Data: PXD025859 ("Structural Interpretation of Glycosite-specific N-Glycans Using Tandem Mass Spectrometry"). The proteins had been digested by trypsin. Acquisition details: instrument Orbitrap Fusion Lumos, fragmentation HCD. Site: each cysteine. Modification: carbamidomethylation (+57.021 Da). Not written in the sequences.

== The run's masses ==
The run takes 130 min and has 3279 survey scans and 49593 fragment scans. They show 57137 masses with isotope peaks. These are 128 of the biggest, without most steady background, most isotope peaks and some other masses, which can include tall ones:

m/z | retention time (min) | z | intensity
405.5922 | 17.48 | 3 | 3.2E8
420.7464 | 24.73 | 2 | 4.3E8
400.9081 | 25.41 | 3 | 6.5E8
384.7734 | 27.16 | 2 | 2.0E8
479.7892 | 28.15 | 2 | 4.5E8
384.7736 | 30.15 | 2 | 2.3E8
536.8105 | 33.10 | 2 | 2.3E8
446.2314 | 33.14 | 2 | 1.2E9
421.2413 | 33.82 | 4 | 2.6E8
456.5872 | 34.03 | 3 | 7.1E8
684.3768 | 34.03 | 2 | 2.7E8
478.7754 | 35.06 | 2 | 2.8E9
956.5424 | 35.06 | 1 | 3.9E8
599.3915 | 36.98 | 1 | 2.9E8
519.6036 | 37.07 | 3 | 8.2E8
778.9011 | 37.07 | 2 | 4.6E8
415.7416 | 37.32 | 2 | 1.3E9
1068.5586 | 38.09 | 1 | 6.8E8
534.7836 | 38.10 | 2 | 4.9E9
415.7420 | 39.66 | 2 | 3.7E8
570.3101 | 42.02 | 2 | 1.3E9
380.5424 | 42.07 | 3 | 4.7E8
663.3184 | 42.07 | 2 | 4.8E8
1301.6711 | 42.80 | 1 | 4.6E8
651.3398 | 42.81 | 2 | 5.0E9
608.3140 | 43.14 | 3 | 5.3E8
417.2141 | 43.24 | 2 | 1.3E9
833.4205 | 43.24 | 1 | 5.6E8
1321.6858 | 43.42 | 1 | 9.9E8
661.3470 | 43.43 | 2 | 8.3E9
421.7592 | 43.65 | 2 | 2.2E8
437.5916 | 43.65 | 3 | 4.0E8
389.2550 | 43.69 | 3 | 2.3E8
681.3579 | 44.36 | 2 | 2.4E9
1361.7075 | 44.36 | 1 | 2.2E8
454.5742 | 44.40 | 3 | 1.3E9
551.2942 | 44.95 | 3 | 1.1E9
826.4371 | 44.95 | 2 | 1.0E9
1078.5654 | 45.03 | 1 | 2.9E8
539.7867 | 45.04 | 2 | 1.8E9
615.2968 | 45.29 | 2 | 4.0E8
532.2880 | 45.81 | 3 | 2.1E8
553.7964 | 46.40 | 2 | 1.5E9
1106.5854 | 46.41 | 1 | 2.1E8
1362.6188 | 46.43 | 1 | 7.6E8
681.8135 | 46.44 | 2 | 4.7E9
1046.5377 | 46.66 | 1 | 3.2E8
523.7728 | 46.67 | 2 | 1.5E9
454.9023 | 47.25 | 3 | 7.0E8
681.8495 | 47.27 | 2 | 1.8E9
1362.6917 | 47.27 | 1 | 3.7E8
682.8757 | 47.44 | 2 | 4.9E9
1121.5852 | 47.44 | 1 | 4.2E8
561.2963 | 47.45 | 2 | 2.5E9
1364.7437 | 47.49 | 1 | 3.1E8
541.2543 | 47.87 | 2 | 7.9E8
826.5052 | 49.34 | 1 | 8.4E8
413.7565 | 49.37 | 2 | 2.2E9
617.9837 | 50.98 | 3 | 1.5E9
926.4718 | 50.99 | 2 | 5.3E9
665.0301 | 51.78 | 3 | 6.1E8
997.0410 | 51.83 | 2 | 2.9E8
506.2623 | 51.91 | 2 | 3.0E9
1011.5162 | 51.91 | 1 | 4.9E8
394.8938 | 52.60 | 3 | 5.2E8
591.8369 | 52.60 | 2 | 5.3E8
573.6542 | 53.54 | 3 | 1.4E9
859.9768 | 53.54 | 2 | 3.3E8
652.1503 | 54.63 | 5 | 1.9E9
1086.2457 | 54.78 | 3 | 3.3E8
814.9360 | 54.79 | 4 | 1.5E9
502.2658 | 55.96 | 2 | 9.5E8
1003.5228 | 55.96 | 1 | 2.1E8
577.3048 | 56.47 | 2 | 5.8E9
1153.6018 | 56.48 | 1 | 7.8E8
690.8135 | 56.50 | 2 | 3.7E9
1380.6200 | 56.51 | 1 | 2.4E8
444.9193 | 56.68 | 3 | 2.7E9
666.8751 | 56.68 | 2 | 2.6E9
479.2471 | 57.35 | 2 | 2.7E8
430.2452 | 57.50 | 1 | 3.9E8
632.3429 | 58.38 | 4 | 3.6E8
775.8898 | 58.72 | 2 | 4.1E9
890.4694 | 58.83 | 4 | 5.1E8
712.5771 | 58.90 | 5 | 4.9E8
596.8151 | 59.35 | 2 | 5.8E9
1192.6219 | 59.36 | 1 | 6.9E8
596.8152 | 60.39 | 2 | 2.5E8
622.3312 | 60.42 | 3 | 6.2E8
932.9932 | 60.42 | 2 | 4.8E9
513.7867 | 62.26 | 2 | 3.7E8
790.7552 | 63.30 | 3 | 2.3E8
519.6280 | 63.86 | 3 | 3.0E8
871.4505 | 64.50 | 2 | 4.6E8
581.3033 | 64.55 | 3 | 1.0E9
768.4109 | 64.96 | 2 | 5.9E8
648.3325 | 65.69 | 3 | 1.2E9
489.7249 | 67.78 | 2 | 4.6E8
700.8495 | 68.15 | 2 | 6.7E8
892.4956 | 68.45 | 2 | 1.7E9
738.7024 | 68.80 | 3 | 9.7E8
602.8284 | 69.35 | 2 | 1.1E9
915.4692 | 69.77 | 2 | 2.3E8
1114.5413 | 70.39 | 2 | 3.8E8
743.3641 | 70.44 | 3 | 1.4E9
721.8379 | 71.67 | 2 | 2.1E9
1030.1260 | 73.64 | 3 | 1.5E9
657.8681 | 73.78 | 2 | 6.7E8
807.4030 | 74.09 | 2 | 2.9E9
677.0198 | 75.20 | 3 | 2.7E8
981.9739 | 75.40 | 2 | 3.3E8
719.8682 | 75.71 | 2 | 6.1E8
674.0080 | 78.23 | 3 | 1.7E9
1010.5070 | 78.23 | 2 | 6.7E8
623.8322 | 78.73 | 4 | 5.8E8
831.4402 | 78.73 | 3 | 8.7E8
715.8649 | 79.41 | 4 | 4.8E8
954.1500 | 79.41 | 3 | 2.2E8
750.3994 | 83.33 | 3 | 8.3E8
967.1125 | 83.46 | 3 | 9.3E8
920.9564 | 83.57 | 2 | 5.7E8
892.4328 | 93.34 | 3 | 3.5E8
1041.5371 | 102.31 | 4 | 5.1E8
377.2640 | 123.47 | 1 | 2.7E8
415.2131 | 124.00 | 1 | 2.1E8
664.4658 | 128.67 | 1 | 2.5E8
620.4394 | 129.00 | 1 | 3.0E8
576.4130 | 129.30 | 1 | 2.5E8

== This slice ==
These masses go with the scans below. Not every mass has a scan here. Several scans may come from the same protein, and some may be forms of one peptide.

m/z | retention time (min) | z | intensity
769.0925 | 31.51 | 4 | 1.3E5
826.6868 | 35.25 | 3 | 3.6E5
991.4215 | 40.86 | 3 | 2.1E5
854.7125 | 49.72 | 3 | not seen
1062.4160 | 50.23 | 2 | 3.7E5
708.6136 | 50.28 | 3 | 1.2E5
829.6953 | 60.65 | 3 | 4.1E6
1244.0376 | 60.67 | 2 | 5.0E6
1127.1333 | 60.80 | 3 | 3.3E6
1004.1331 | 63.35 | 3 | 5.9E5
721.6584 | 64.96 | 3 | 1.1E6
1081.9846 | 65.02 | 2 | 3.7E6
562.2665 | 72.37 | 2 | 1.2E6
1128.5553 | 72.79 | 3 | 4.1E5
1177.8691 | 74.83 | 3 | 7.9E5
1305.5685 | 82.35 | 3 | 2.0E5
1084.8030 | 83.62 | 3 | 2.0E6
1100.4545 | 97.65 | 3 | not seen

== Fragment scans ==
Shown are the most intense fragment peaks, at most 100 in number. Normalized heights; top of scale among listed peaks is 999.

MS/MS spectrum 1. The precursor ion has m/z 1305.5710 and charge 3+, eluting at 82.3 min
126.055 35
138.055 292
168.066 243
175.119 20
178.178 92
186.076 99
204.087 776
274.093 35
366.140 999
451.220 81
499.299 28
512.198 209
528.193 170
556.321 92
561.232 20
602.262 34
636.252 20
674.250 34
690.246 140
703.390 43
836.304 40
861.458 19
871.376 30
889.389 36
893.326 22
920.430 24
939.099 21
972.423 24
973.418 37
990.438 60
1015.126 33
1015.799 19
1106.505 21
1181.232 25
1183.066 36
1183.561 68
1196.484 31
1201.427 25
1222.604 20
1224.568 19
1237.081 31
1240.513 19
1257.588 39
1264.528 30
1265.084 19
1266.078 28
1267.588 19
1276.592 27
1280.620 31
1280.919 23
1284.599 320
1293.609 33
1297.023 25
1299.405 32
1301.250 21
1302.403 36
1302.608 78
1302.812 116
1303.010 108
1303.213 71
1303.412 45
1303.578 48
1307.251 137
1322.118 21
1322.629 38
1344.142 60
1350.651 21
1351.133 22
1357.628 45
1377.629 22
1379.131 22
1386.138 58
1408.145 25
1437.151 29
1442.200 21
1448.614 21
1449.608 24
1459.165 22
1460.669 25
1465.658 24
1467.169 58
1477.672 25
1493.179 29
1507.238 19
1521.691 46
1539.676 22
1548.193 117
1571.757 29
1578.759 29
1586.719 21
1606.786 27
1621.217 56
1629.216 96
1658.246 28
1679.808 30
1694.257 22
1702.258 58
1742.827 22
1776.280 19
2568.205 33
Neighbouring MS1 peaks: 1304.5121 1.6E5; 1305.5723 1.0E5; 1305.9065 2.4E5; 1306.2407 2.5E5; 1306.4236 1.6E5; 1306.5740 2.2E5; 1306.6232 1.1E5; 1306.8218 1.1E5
Peak identities:
ion	m/z
y1	175.119
y4	499.299
y5	556.321
y6	703.390
y8	861.458
b5	602.262
b7	889.389
b8	990.438
b7-H2O	871.376
b8-H2O	972.423
b8-NH3	973.418
HexNAc fragment oxonium	138.055
HexNAc-2H2O oxonium	168.066
HexNAc-H2O oxonium	186.076
HexNAc oxonium	204.087
HexHexNAc oxonium	366.140
HexHexNAcFuc oxonium	512.198
Hex2HexNAc oxonium	528.193
Y0 2+	1183.066
Y1 2+	1284.599
Y1+Fuc 2+	1357.628
Y2 2+	1386.138
Y2+Fuc 2+	1459.165
Y3 2+	1467.169
Y4 2+	1548.193
Y5 2+	1629.216
Y1	2568.205
Y0 2+ 13C	1183.561
Proposed peptide: NNMEITWTPMNATSAFGPNLR, glycosylated (about 1550 Da of glycan, composition uncertain) (probable, 90%)
Source protein: Neurofascin (Nfasc, Q810U3)

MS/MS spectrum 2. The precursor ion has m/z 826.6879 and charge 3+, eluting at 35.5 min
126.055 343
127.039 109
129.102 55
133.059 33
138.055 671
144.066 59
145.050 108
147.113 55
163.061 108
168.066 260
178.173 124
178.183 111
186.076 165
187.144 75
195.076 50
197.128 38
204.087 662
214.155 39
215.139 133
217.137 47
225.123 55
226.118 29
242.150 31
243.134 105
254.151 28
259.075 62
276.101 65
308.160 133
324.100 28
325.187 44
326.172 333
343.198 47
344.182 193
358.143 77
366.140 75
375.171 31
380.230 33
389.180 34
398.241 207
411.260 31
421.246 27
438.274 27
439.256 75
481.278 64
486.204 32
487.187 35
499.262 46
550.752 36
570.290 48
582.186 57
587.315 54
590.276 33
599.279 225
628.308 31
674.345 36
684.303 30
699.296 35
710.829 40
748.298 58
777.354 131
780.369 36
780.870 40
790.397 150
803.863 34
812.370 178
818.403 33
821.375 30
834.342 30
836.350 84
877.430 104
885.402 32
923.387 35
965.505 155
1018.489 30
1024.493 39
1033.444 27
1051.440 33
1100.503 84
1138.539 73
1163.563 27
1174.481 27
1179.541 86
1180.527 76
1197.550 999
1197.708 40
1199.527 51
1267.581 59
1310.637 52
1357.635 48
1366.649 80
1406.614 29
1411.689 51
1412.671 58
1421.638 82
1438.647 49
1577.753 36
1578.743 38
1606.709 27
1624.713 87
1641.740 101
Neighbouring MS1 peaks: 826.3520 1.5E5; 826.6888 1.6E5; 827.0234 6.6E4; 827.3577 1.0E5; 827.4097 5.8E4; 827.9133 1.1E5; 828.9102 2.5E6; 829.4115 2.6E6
Peak identities:
ion	m/z
y1	147.113
y5	587.315
y6	674.345
y10	1163.563
b2	276.101
b3	375.171
y1-H2O	129.102
y5-NH3	570.290
b2-NH3	259.075
b3-NH3	358.143
b4-H2O	486.204
b4-NH3	487.187
b6-NH3	748.298
b7-H2O	834.342
b10-NH3	1174.481
HexNAc fragment oxonium	138.055
HexNAc fragment oxonium	144.066
HexNAc-2H2O oxonium	168.066
HexNAc-H2O oxonium	186.076
HexNAc oxonium	204.087
HexHexNAc oxonium	366.140
Y1 2+	821.375
Y0	1438.647
Y1	1641.740
Proposed peptide: QM(ox)VENFSPNQTK carrying about 1038 Da of N-glycan of unsettled composition, taking the precursor as the M+1 isotope peak (probable, 90%)
Source protein: Neurofascin (Nfasc, Q810U3)

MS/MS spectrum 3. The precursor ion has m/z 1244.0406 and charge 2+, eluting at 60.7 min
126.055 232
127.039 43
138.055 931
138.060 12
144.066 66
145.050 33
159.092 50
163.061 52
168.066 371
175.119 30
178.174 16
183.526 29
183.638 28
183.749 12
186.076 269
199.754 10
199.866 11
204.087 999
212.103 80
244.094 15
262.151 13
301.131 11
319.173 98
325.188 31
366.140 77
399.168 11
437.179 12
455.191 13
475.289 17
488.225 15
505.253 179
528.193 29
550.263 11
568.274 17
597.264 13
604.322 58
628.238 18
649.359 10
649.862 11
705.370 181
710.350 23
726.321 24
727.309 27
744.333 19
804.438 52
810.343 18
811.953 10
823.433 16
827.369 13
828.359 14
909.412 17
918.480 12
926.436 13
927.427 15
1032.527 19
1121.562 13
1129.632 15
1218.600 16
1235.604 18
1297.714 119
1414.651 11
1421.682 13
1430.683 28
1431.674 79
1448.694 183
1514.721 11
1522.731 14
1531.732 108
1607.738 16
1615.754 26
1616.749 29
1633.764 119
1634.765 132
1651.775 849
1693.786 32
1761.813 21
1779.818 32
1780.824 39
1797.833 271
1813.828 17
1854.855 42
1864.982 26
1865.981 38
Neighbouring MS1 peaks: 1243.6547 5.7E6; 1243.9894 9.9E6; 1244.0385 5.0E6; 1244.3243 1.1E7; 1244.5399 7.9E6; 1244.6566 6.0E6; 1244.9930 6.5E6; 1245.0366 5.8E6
Peak identities:
ion	m/z
y1	175.119
y2	262.151
y3	319.173
y4	505.253
y5	604.322
y6	705.370
y7	804.438
y8	918.480
y9	1032.527
y10	1218.600
b6	744.333
y4-NH3	488.225
b3-H2O	399.168
b5-NH3	628.238
b6-H2O	726.321
b6-NH3	727.309
b7-H2O	827.369
b7-NH3	828.359
b8-H2O	926.436
b8-NH3	927.427
HexNAc fragment oxonium	138.055
HexNAc fragment oxonium	144.066
HexNAc-2H2O oxonium	168.066
HexNAc-H2O oxonium	186.076
HexNAc oxonium	204.087
HexHexNAc oxonium	366.140
Hex2HexNAc oxonium	528.193
Y0	1448.694
Y1	1651.775
Y1+Fuc	1797.833
Y2	1854.855
int. WN	301.131
imm(W)	159.092
Proposed peptide: ETWNN(HexNAc2Hex3Fuc1)VTVWGSR (probable, 90%)
Source protein: Neurofascin (Nfasc, Q810U3)

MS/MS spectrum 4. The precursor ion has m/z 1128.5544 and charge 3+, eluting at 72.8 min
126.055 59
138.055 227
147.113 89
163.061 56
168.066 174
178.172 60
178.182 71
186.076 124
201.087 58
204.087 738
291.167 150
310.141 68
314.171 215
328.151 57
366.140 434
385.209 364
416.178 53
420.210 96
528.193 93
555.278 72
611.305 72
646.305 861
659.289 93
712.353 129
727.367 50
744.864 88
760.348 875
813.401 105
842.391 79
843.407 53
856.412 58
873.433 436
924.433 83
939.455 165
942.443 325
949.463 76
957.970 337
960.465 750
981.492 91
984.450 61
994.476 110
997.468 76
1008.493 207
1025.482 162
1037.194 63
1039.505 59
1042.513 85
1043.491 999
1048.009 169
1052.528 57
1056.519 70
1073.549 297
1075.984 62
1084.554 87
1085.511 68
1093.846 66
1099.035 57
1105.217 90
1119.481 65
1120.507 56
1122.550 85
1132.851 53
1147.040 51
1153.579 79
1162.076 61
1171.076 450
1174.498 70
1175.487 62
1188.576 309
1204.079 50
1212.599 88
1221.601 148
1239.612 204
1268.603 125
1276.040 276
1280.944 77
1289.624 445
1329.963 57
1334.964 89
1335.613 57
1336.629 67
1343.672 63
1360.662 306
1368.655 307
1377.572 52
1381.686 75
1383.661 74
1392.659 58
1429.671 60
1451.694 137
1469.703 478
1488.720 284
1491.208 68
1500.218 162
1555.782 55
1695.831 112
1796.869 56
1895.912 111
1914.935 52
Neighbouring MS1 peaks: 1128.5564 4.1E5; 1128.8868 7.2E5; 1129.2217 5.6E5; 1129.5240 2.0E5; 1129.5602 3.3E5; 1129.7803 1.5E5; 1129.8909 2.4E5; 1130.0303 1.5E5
Peak identities:
ion	m/z
y1	147.113
y3	291.167
y4	420.210
y6	646.305
y7	760.348
y8	873.433
y9	960.465
y10	1073.549
y11	1188.576
y12	1289.624
y13	1360.662
y14	1488.720
y14 2+	744.864
y18	1914.935
y18 2+	957.970
y19 2+	1008.493
y21 2+	1122.550
y22 2+	1171.076
y23 2+	1221.601
y27 2+	1451.694
y28 2+	1500.218
b2	201.087
b3	314.171
b4	385.209
b6	611.305
b7	712.353
b8	813.401
b9	942.443
b10	1043.491
b12	1239.612
b13	1368.655
b14	1469.703
b18	1895.912
y8-NH3	856.412
y10-NH3	1056.519
y18-NH3 2+	949.463
y22-H2O 2+	1162.076
y23-H2O 2+	1212.599
y28-H2O 2+	1491.208
b9-H2O	924.433
b10-H2O	1025.482
int. PET-H2O	310.141
int. PET	328.151
int. QATD	416.178
int. PETVQ	555.278
int. PETTET	659.289
Proposed peptide: AELAPETTETPVETPETVQATDLSLNPEEGSK (secure, 99%)
Source protein: Proline-rich transmembrane protein 2 (Prrt2, E9PUL5)

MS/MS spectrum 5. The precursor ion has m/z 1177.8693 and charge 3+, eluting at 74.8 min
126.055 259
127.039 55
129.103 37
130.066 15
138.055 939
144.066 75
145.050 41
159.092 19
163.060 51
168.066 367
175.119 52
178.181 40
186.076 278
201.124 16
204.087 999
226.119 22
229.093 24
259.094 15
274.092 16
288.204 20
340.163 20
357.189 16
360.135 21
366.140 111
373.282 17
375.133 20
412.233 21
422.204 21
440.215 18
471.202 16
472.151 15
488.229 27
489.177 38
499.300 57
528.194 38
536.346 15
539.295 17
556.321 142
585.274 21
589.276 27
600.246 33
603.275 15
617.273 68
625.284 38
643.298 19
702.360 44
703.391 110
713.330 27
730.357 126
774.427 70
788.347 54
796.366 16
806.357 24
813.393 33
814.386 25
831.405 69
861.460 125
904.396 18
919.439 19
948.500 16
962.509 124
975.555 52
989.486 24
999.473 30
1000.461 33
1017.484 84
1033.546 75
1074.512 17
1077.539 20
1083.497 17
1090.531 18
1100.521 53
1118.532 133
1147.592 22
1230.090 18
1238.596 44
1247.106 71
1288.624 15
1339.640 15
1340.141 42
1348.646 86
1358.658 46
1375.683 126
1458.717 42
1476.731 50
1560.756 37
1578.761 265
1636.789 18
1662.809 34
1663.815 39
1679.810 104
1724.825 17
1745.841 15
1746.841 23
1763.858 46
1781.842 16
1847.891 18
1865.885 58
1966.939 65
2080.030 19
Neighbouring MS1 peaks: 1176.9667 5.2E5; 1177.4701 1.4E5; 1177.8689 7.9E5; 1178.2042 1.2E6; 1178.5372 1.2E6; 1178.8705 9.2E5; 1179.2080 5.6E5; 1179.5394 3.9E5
Peak identities:
ion	m/z
y1	175.119
y2	288.204
y4	499.300
y5	556.321
y6	703.391
y7	774.427
y8	861.460
y9	962.509
y10	1033.546
y11	1147.592
y13	1375.683
y14	1476.731
y15	1662.809
y16	1763.858
b3	357.189
b4	488.229
b5	617.273
b6	730.357
b7	831.405
b8	1017.484
b9	1118.532
y5-NH3	539.295
y13-NH3	1358.658
y14-H2O	1458.717
y16-H2O	1745.841
y16-NH3	1746.841
b2-NH3	226.119
b3-NH3	340.163
b4-NH3	471.202
b5-NH3	600.246
b6-NH3	713.330
b7-H2O	813.393
b8-H2O	999.473
b8-NH3	1000.461
b9-H2O	1100.521
a5	589.276
a6	702.360
a8	989.486
a9	1090.531
HexNAc fragment oxonium	138.055
HexNAc fragment oxonium	144.066
HexNAc-2H2O oxonium	168.066
HexNAc-H2O oxonium	186.076
HexNAc oxonium	204.087
HexHexNAc oxonium	366.140
Hex2HexNAc oxonium	528.194
Y0 2+	1247.106
Y1 2+	1348.646
int. NN	229.093
int. NNM	360.135
int. NME	375.133
int. NNME	489.177
imm(W)	159.092
y15 13C	1663.815
Proposed peptide: KNNMEITWTPMNATSAFGPNLR carrying about 1038 Da of N-glycan of unsettled composition (probable, 90%)
Source protein: Neurofascin (Nfasc, Q810U3)

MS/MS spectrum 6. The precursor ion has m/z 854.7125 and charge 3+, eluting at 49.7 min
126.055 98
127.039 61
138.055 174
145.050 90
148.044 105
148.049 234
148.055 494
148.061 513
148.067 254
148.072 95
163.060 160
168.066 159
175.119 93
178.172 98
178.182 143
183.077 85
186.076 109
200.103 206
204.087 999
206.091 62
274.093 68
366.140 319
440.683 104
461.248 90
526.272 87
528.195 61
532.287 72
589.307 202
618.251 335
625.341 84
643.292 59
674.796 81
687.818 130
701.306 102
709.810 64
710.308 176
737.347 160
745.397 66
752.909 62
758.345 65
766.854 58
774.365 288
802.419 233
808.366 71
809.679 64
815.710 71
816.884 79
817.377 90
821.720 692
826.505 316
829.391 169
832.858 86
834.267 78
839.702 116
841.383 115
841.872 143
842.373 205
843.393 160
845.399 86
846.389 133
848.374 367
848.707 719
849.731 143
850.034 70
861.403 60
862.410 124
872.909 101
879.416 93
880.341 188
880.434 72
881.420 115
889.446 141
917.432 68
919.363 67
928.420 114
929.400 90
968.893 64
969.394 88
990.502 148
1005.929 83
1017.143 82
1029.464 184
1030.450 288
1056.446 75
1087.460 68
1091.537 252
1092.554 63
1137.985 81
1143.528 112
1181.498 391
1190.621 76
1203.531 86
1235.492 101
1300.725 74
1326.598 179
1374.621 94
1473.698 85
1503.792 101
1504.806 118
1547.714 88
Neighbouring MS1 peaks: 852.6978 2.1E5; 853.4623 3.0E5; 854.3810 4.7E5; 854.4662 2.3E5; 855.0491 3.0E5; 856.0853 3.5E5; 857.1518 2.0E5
Peak identities:
ion	m/z
y1	175.119
y7	842.373
y8	929.400
y9	1030.450
y10	1143.528
b11	1203.531
b13 2+	710.308
b14 2+	766.854
b15 2+	817.377
b13-H2O 2+	701.306
b14-NH3 2+	758.345
b15-H2O 2+	808.366
precursor-H2O 3+	848.707
Proposed peptide: AFHTEISSSENN(deam)TLTSSN(deam)TYNSR (outside chance, 35%) or AFHTEISSSENN(deam)TLTSSNTYN(deam)SR (outside chance, 15%) or AFHTEISSSEN(deam)NTLTSSN(deam)TYNSR (outside chance, 10%)
Same sequence; the site is what is uncertain.
Source protein: Immunoglobulin superfamily member 11 (Igsf11, P0C673), if the peptide is right

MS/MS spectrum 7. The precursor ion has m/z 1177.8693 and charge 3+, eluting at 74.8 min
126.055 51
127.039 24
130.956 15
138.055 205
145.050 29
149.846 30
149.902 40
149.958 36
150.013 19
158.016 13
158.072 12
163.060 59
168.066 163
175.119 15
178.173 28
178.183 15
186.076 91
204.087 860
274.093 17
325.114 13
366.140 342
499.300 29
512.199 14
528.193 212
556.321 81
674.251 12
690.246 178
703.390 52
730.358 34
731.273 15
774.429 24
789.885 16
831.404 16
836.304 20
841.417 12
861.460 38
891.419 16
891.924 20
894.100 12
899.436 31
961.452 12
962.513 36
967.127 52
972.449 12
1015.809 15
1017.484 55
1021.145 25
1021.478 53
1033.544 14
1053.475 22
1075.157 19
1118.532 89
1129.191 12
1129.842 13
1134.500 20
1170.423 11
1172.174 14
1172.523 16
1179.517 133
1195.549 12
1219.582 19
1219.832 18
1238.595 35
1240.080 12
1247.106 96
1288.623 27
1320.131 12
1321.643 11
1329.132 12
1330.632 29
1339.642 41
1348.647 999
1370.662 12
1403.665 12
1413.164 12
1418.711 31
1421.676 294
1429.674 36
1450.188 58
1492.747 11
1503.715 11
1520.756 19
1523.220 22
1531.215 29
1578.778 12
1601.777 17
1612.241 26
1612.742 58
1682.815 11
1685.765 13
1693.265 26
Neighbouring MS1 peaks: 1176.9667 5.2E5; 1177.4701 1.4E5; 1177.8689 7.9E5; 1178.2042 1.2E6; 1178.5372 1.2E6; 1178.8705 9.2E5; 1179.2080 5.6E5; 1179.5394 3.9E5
Peak identities:
ion	m/z
y1	175.119
y4	499.300
y5	556.321
y6	703.390
y7	774.429
y8	861.460
y9	962.513
y10	1033.544
b6	730.358
b7	831.404
b8	1017.484
b9	1118.532
HexNAc fragment oxonium	138.055
HexNAc-2H2O oxonium	168.066
HexNAc-H2O oxonium	186.076
HexNAc oxonium	204.087
HexHexNAc oxonium	366.140
HexHexNAcFuc oxonium	512.199
Hex2HexNAc oxonium	528.193
Y1 3+	899.436
Y2 3+	967.127
Y2+Fuc 3+	1015.809
Y3 3+	1021.145
Y4 3+	1075.157
Y0 2+	1247.106
Y1 2+	1348.647
Y1+Fuc 2+	1421.676
Y2 2+	1450.188
Y2+Fuc 2+	1523.220
Y3 2+	1531.215
Y4 2+	1612.241
Y5 2+	1693.265
Y3 3+ 13C	1021.478
Y4 2+ 13C	1612.742
Proposed peptide: KNNMEITWTPMN(HexNAc2Hex3Fuc1)ATSAFGPNLR (probable, 90%)
Source protein: Neurofascin (Nfasc, Q810U3)

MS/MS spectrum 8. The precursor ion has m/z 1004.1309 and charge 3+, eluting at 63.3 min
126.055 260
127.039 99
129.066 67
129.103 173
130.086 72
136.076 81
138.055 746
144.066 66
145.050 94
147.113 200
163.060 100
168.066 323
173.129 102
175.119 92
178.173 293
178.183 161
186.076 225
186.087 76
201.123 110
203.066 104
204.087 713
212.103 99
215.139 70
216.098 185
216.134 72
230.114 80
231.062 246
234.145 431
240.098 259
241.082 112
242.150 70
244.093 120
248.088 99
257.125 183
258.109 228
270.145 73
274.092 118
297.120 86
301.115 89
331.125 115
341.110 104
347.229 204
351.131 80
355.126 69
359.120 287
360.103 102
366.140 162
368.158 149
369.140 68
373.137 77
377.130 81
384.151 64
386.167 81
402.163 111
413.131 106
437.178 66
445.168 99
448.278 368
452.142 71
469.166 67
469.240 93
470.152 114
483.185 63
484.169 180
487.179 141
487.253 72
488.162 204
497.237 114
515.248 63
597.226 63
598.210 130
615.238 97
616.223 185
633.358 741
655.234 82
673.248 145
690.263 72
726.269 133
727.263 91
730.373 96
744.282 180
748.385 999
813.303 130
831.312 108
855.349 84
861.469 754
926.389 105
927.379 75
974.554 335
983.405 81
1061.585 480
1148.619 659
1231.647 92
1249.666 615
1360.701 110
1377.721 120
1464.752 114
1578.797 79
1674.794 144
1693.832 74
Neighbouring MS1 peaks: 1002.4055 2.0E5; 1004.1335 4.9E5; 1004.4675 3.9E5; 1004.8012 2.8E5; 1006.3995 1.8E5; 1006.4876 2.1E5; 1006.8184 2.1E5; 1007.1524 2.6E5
Peak identities:
ion	m/z
y1	147.113
y2	234.145
y3	347.229
y4	448.278
y6	633.358
y7	748.385
y8	861.469
y9	974.554
y10	1061.585
y11	1148.619
y12	1249.666
y13	1377.721
y14	1464.752
y15	1578.797
y16	1693.832
b2	231.062
b3	359.120
b4	487.179
b5	616.223
b6	673.248
b7	744.282
b8	831.312
y1-H2O	129.103
y1-NH3	130.086
y2-H2O	216.134
y7-H2O	730.373
y12-H2O	1231.647
y13-NH3	1360.701
b3-H2O	341.110
b4-H2O	469.166
b4-NH3	470.152
b5-H2O	598.210
b6-H2O	655.234
b7-H2O	726.269
b8-H2O	813.303
b9-H2O	926.389
b9-NH3	927.379
b10-H2O	983.405
a2	203.066
a3	331.125
int. GA	129.066
int. SL-CO	173.129
int. GQ	186.087
int. SL	201.123
int. QT-H2O	212.103
int. TL	215.139
int. SQ	216.098
int. QT	230.114
int. DQ	244.093
int. QQ	257.125
int. QQ(deam)	258.109
int. DGQ	301.115
int. QQQ(deam)	386.167
int. DGQT	402.163
int. SQDN	445.168
Proposed peptide: DDQQQ(deam)GASLGTSQDNSQTSSLIDGQTLSK (favoured, 75%) or DDQQ(deam)QGASLGTSQDNSQTSSLIDGQTLSK (outside chance, 15%)
Same sequence; the site is what is uncertain.
Source protein: Long-chain-fatty-acid--CoA ligase ACSBG1 (Acsbg1, Q99PU5)

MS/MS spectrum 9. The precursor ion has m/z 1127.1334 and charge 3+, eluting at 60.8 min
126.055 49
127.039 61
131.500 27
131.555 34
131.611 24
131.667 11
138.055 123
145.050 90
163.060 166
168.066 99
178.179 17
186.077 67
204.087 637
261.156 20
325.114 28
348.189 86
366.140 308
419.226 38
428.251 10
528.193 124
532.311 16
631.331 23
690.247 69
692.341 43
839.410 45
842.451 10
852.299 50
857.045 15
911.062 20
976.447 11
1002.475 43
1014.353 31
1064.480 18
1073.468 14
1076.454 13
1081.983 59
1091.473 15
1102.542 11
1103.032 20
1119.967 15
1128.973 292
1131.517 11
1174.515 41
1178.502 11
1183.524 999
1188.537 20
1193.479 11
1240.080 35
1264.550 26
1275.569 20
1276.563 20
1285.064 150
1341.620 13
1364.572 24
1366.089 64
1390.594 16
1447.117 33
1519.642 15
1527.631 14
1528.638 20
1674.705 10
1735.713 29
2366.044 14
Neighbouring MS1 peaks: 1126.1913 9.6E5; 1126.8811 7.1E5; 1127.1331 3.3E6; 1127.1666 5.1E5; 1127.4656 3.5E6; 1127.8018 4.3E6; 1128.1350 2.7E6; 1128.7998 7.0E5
Peak identities:
ion	m/z
y2	261.156
y3	348.189
y4	419.226
y5	532.311
y6	692.341
y7	839.410
y8	1002.475
y9	1131.517
y10	1188.537
y11	1275.569
y12	1390.594
y13	1519.642
y15	1735.713
b4	428.251
HexNAc fragment oxonium	138.055
HexNAc-2H2O oxonium	168.066
HexNAc-H2O oxonium	186.077
HexNAc oxonium	204.087
HexHexNAc oxonium	366.140
Hex2HexNAc oxonium	528.193
Y2 3+	857.045
Y3 3+	911.062
Y0 2+	1081.983
Y1 2+	1183.524
Y2 2+	1285.064
Y3 2+	1366.089
Y4 2+	1447.117
Y1	2366.044
y11 13C	1276.563
Proposed peptide: ITN(HexNAc2Hex5)VSEEDSGEYFCLASNK (probable, 90%)
Source protein: Neurofascin (Nfasc, Q810U3)

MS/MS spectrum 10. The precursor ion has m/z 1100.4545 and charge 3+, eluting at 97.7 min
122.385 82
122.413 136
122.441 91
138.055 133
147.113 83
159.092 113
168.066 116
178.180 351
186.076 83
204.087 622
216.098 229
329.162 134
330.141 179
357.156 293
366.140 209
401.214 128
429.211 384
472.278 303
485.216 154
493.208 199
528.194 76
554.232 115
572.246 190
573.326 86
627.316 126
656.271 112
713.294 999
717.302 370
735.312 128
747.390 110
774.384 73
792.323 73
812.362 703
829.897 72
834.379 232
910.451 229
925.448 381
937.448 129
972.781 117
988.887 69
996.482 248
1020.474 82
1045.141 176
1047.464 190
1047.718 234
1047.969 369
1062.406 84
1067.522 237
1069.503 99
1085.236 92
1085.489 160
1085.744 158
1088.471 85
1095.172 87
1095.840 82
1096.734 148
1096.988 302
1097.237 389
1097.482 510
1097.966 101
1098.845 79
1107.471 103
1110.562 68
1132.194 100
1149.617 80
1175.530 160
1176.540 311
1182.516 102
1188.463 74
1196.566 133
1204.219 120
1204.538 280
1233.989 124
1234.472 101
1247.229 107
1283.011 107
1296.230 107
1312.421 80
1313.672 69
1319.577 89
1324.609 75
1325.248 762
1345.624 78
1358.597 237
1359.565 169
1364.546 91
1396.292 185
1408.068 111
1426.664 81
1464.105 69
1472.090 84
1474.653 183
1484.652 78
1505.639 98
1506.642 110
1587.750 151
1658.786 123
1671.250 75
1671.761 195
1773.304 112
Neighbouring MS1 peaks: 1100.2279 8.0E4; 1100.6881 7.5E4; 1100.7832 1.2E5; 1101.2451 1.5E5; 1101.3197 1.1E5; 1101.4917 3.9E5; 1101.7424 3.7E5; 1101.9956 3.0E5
Peak identities:
ion	m/z
y1	147.113
y4	493.208
y5	656.271
y6	713.294
y7	812.362
y8	925.448
y9	996.482
y10	1067.522
y11	1196.566
y13	1484.652
y17 2+	988.887
y18 2+	1062.406
y22 2+	1283.011
y23 2+	1364.546
y24 2+	1408.068
y25 2+	1472.090
b3	357.156
b4	485.216
b5	572.246
b6	735.312
b7	834.379
b10	1176.540
b5-H2O	554.232
b6-H2O	717.302
a3	329.162
imm(W)	159.092
Proposed peptide: (ac)-AGWQSYVDNLM(ox)CDGCCQEAAIVGYCDAK (secure, 99%)
Source protein: Profilin-2 (Pfn2, Q9JJV2)
Likely co-fragmented peptide: SQNVSM(ox)ESEVYDTPENIVHGSGSQLFDHVAECLGDFMEK, 4+, precursor 1101.25. Ions: b2 216.098, b3 330.141, b4 429.211, b7 792.323, b10 1107.471

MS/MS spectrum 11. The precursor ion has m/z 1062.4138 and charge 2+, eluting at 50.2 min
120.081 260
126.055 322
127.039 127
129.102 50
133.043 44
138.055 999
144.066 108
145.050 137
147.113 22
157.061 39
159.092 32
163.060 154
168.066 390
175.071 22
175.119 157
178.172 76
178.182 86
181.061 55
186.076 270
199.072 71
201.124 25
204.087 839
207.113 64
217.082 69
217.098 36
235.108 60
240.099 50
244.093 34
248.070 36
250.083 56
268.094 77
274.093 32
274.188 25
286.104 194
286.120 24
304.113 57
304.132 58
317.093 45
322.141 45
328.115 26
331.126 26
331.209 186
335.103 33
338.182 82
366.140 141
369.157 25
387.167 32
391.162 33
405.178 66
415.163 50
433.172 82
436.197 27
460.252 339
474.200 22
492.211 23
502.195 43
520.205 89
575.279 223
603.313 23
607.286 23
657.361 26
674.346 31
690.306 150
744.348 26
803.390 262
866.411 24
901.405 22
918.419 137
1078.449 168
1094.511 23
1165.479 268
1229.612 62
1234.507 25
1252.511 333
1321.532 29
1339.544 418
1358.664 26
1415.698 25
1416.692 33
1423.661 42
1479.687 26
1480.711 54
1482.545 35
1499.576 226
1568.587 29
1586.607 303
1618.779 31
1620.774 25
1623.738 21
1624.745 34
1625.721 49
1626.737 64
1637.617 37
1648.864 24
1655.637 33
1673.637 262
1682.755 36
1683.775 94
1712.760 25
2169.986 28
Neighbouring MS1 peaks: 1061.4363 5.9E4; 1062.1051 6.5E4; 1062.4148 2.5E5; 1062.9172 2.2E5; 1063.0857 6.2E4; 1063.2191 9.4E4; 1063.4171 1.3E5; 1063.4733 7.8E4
Peak identities:
ion	m/z
y1	175.119
y2	274.188
y3	331.209
y4	460.252
y5	575.279
y6	690.306
y7	803.390
y8	918.419
y9	1078.449
y10	1165.479
y11	1252.511
y12	1339.544
y13	1499.576
y14	1586.607
y15	1673.637
b2	217.082
b3	304.113
y11-H2O	1234.507
y12-H2O	1321.532
y13-NH3	1482.545
y14-H2O	1568.587
y15-H2O	1655.637
b2-H2O	199.072
b3-H2O	286.104
b4-H2O	433.172
b5-H2O	520.205
int. SS-H2O	157.061
int. SS	175.071
int. SF-CO	207.113
int. SF-H2O	217.098
int. SF	235.108
int. SC	248.070
int. SSF-H2O	304.132
int. SSC-H2O	317.093
int. SSF	322.141
int. SSC	335.103
imm(F)	120.081
imm(C(cam))	133.043
Proposed peptide: ESSFSSCSSSCDLDDEGVR (secure, 99%)
Source protein: Leucine carboxyl methyltransferase 1 (Lcmt1, A2RTH5)

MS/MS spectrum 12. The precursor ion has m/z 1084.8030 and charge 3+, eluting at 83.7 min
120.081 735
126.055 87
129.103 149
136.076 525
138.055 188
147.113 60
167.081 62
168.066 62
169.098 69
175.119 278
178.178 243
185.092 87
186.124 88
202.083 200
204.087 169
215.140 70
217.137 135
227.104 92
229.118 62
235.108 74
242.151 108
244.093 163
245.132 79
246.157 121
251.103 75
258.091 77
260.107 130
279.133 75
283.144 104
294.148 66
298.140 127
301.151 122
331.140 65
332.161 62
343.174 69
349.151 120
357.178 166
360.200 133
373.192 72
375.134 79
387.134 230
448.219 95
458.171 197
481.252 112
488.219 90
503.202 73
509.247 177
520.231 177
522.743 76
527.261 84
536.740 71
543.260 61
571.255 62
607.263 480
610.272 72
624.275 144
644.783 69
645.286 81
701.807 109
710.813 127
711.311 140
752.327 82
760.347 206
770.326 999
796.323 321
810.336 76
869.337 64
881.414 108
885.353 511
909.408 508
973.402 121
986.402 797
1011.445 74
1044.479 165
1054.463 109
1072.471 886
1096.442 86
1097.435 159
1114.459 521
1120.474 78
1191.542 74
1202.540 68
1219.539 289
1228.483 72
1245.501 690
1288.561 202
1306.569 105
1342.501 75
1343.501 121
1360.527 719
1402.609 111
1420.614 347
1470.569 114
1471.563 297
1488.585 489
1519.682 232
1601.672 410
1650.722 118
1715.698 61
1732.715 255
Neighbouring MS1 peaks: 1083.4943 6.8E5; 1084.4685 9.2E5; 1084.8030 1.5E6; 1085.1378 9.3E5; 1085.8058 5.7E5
Peak identities:
ion	m/z
y1	175.119
y2	246.157
y3	360.200
y4	520.231
y5	607.263
y6	770.326
y7	885.353
y8	986.402
y9	1114.459
y10	1245.501
y11	1360.527
y12	1488.585
y13	1601.672
y14	1732.715
b5	509.247
b6	624.275
b8	796.323
b9	909.408
b10	1072.471
b10 2+	536.740
b11	1219.539
b11 2+	610.272
b12	1306.569
b13	1420.614
b13 2+	710.813
b14	1519.682
b14 2+	760.347
b15	1650.722
y3-NH3	343.174
y4-NH3	503.202
y9-H2O	1096.442
y9-NH3	1097.435
y10-NH3	1228.483
y11-NH3	1343.501
y12-H2O	1470.569
y12-NH3	1471.563
y14-NH3	1715.698
b2-H2O	169.098
b3-NH3	298.140
b10-H2O	1054.463
b12-H2O	1288.561
b12-H2O 2+	644.783
b13-H2O	1402.609
b13-H2O 2+	701.807
a5	481.252
a9	881.414
a10	1044.479
a11	1191.542
int. SN	202.083
int. ML-CO	217.137
int. DL	229.118
int. FS	235.108
int. LQ	242.151
int. QD	244.093
int. ML	245.132
int. YS	251.103
int. MQ	260.107
int. SNV	301.151
int. FSN-H2O	331.140
int. FSN	349.151
int. LQD	357.178
int. MLQ	373.192
int. QDM	375.134
int. FSNV	448.219
int. MLQD	488.219
imm(F)	120.081
imm(Y)	136.076
b12-H2O 2+ 13C	645.286
b13 2+ 13C	711.311
Proposed peptide: VSQGHN(deam)GDLYFSNVMLQDMQTDYSCNAR selected as M+1 (probable, 90%)
Source protein: Neurofascin (Nfasc, Q810U3)

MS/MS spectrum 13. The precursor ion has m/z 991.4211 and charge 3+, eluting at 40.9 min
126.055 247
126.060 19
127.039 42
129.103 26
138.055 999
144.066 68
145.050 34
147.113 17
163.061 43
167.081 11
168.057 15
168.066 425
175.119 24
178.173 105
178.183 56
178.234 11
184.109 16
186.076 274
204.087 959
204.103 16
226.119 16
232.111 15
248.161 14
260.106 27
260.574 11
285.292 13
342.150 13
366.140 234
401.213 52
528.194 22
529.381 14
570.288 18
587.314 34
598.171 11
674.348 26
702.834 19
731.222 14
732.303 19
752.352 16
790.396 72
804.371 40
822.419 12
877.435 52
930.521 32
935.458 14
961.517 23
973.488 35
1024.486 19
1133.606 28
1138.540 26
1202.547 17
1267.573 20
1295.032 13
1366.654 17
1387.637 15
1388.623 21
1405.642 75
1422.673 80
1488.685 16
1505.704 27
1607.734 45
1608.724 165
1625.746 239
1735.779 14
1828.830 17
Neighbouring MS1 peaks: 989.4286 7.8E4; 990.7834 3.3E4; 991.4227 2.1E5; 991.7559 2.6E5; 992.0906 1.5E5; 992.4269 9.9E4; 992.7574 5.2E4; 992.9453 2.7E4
Peak identities:
ion	m/z
y1	147.113
y2	248.161
y5	587.314
y6	674.348
y8	935.458
b2	260.106
y1-H2O	129.103
y5-NH3	570.288
b3-NH3	342.150
b6-NH3	732.303
a2	232.111
HexNAc fragment oxonium	138.055
HexNAc fragment oxonium	144.066
HexNAc-2H2O oxonium	168.066
HexNAc-H2O oxonium	186.076
HexNAc oxonium	204.087
HexHexNAc oxonium	366.140
Hex2HexNAc oxonium	528.194
Y0	1422.673
Y1	1625.746
Y2	1828.830
Proposed peptide: QMVENFSPNQTK carrying about 1550 Da of N-glycan of unsettled composition (probable, 90%)
Source protein: Neurofascin (Nfasc, Q810U3)

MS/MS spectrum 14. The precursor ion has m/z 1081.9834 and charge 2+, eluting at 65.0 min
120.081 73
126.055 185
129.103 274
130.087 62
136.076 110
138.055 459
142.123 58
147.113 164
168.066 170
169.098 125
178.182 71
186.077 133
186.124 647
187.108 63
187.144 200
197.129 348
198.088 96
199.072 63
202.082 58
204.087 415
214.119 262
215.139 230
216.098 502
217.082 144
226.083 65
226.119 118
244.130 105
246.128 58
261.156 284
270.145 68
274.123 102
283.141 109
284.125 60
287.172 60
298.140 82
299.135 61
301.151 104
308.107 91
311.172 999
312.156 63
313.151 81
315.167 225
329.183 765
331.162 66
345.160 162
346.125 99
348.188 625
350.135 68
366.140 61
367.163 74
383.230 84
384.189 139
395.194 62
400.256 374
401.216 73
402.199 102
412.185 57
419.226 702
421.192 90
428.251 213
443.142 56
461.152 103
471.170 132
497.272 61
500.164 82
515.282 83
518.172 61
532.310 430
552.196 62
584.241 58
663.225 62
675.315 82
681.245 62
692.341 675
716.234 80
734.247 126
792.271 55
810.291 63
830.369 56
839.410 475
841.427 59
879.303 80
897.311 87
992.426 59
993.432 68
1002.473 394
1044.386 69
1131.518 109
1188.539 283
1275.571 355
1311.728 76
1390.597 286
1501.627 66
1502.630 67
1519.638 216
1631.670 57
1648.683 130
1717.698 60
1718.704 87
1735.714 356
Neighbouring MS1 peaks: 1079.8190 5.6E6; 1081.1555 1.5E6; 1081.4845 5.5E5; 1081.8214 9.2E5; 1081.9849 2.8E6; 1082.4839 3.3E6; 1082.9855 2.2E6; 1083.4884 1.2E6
Peak identities:
ion	m/z
y1	147.113
y2	261.156
y3	348.188
y4	419.226
y5	532.310
y6	692.341
y7	839.410
y8	1002.473
y9	1131.518
y10	1188.539
y11	1275.571
y12	1390.597
y13	1519.638
y14	1648.683
y15	1735.714
b2	215.139
b3	329.183
b4	428.251
b5	515.282
b14	1631.670
y1-H2O	129.103
y1-NH3	130.087
y2-NH3	244.130
y3-NH3	331.162
y4-H2O	401.216
y4-NH3	402.199
y6-NH3	675.315
y13-H2O	1501.627
y15-H2O	1717.698
b2-H2O	197.129
b3-H2O	311.172
b3-NH3	312.156
b5-H2O	497.272
a2	187.144
a4	400.256
int. VS-H2O	169.098
int. NV-CO	186.124
int. VS	187.108
int. TN-H2O	198.088
int. SE-H2O	199.072
int. SN	202.082
int. NV	214.119
int. TN	216.098
int. SE	217.082
int. CL-CO	246.128
int. CL	274.123
int. NVS-H2O	283.141
int. NVS	301.151
int. FC	308.107
int. TNV	315.167
int. CLA	345.160
int. SEE	346.125
int. GEY	350.135
int. FCL	421.192
int. SEED	461.152
int. YFC	471.170
imm(F)	120.081
imm(Y)	136.076
y13-H2O 13C	1502.630
y15-H2O 13C	1718.704
Proposed peptide: ITNVSEEDSGEYFCLASNK (secure, 99%)
Source protein: Neurofascin (Nfasc, Q810U3)

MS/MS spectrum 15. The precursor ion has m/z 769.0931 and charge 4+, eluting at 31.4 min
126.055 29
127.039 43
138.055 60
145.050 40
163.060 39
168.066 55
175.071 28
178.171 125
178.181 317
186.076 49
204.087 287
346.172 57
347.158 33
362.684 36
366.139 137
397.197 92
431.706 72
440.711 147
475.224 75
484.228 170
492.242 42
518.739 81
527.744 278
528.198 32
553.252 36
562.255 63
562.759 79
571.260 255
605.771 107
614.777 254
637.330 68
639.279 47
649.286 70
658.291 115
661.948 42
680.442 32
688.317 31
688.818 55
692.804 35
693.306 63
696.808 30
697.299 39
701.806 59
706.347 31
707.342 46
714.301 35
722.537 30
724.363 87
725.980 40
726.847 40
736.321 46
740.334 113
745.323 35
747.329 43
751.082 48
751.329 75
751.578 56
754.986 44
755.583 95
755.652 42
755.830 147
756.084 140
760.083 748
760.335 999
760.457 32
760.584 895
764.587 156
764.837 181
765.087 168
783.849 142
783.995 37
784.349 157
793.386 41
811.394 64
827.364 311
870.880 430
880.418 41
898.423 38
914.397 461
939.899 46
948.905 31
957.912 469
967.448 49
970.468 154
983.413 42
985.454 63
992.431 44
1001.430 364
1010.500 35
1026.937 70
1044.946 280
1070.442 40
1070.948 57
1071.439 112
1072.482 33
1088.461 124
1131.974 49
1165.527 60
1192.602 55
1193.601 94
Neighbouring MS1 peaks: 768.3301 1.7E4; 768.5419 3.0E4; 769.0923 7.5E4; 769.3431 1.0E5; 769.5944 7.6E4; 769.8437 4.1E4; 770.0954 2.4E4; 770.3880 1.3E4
Peak identities: nothing assigned
Proposed peptide: unassigned

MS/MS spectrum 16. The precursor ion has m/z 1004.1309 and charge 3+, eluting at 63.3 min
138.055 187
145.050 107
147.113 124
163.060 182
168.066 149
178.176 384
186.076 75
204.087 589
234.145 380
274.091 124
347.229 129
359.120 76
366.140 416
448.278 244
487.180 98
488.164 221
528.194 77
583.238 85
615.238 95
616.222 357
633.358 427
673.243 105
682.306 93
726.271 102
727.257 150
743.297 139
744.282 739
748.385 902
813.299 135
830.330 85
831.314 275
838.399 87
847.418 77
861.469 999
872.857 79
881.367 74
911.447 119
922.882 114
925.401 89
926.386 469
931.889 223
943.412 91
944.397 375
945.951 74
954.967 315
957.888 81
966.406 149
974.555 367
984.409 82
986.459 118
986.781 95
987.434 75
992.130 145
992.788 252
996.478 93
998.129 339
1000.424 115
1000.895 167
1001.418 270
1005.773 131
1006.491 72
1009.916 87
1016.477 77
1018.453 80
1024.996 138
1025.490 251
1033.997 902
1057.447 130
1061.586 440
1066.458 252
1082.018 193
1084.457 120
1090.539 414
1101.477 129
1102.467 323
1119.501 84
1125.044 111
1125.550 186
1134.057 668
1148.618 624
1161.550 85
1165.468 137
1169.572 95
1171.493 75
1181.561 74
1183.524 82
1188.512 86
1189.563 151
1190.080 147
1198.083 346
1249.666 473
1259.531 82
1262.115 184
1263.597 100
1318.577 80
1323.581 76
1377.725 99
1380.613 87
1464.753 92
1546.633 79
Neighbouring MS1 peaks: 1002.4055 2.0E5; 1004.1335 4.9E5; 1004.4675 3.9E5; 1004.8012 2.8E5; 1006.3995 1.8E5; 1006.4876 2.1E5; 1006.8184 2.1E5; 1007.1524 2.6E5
Peak identities:
ion	m/z
y1	147.113
y2	234.145
y3	347.229
y4	448.278
y6	633.358
y7	748.385
y8	861.469
y9	974.555
y10	1061.586
y11	1148.618
y12	1249.666
y13	1377.725
y14	1464.753
y16 2+	847.418
y17 2+	911.447
y18 2+	954.967
y20 2+	1033.997
y21 2+	1090.539
y22 2+	1134.057
y23 2+	1169.572
y24 2+	1198.083
y25 2+	1262.115
b3	359.120
b4	488.164
b5	616.222
b6	673.243
b7	744.282
b8	831.314
b9	944.397
b10	1001.418
b11	1102.467
b15	1546.633
y18-H2O 2+	945.951
y19-H2O 2+	996.478
y20-H2O 2+	1024.996
y20-NH3 2+	1025.490
y21-NH3 2+	1082.018
y22-H2O 2+	1125.044
y22-NH3 2+	1125.550
y24-NH3 2+	1189.563
b7-H2O	726.271
b7-NH3	727.257
b8-H2O	813.299
b9-H2O	926.386
b11-H2O	1084.457
b12-H2O	1171.493
precursor-H2O 3+	998.129
Proposed peptide: DDQQ(deam)QGASLGTSQDNSQTSSLIDGQTLSK (favoured, 75%) or DDQQQ(deam)GASLGTSQDNSQTSSLIDGQTLSK (outside chance, 10%) or DDQ(deam)QQGASLGTSQDNSQTSSLIDGQTLSK (outside chance, 10%)
Same sequence; the site is what is uncertain.
Source protein: Long-chain-fatty-acid--CoA ligase ACSBG1 (Acsbg1, Q99PU5)

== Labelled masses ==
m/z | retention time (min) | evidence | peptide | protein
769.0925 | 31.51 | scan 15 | unknown | -
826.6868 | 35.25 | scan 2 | QM(ox)VENFSPNQTK plus an N-glycan near 1038 Da; its composition is open, taking the precursor as the M+1 isotope peak | Nfasc
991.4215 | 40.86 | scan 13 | QMVENFSPNQTK, glycosylated (about 1550 Da of glycan, composition uncertain) | Nfasc
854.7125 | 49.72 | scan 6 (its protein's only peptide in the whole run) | AFHTEISSSENN(deam)TLTSSN(deam)TYNSR (only a guess) | Igsf11, if the peptide is right (rests on one peptide)
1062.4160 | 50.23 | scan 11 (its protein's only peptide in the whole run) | ESSFSSCSSSCDLDDEGVR | Lcmt1 (rests on one peptide)
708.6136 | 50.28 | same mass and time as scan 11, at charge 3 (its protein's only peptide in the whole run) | ESSFSSCSSSCDLDDEGVR | Lcmt1 (rests on one peptide)
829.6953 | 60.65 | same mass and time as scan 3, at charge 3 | ETWNN(HexNAc2Hex3Fuc1)VTVWGSR | Nfasc
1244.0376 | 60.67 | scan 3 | ETWNN(HexNAc2Hex3Fuc1)VTVWGSR | Nfasc
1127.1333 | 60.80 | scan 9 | ITN(HexNAc2Hex5)VSEEDSGEYFCLASNK | Nfasc
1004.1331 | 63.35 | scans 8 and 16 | DDQQQ(deam)GASLGTSQDNSQTSSLIDGQTLSK (site uncertain) | Acsbg1
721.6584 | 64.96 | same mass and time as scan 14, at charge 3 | ITNVSEEDSGEYFCLASNK | Nfasc
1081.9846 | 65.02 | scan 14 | ITNVSEEDSGEYFCLASNK | Nfasc
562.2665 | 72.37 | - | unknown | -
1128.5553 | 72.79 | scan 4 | AELAPETTETPVETPETVQATDLSLNPEEGSK | Prrt2
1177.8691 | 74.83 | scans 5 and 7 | KNNMEITWTPMNATSAFGPNLR with an N-glycan of about 1038 Da, composition not settled | Nfasc
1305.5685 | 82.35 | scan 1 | NNMEITWTPMNATSAFGPNLR, glycosylated (about 1550 Da of glycan, composition uncertain) | Nfasc
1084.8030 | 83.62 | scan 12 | VSQGHN(deam)GDLYFSNVMLQDMQTDYSCNAR selected as M+1 | Nfasc
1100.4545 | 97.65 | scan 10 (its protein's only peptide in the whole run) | (ac)-AGWQSYVDNLM(ox)CDGCCQEAAIVGYCDAK | Pfn2 (rests on one peptide)

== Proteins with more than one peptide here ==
- Scans 1, 2, 3, 5, 7, 9, 12, 13 and 14: 6 peptides of Neurofascin (Nfasc, Q810U3). These scans cover residues 189-216, 303-321, 741-762, 774-785 and 873-884 of its 1240 residues.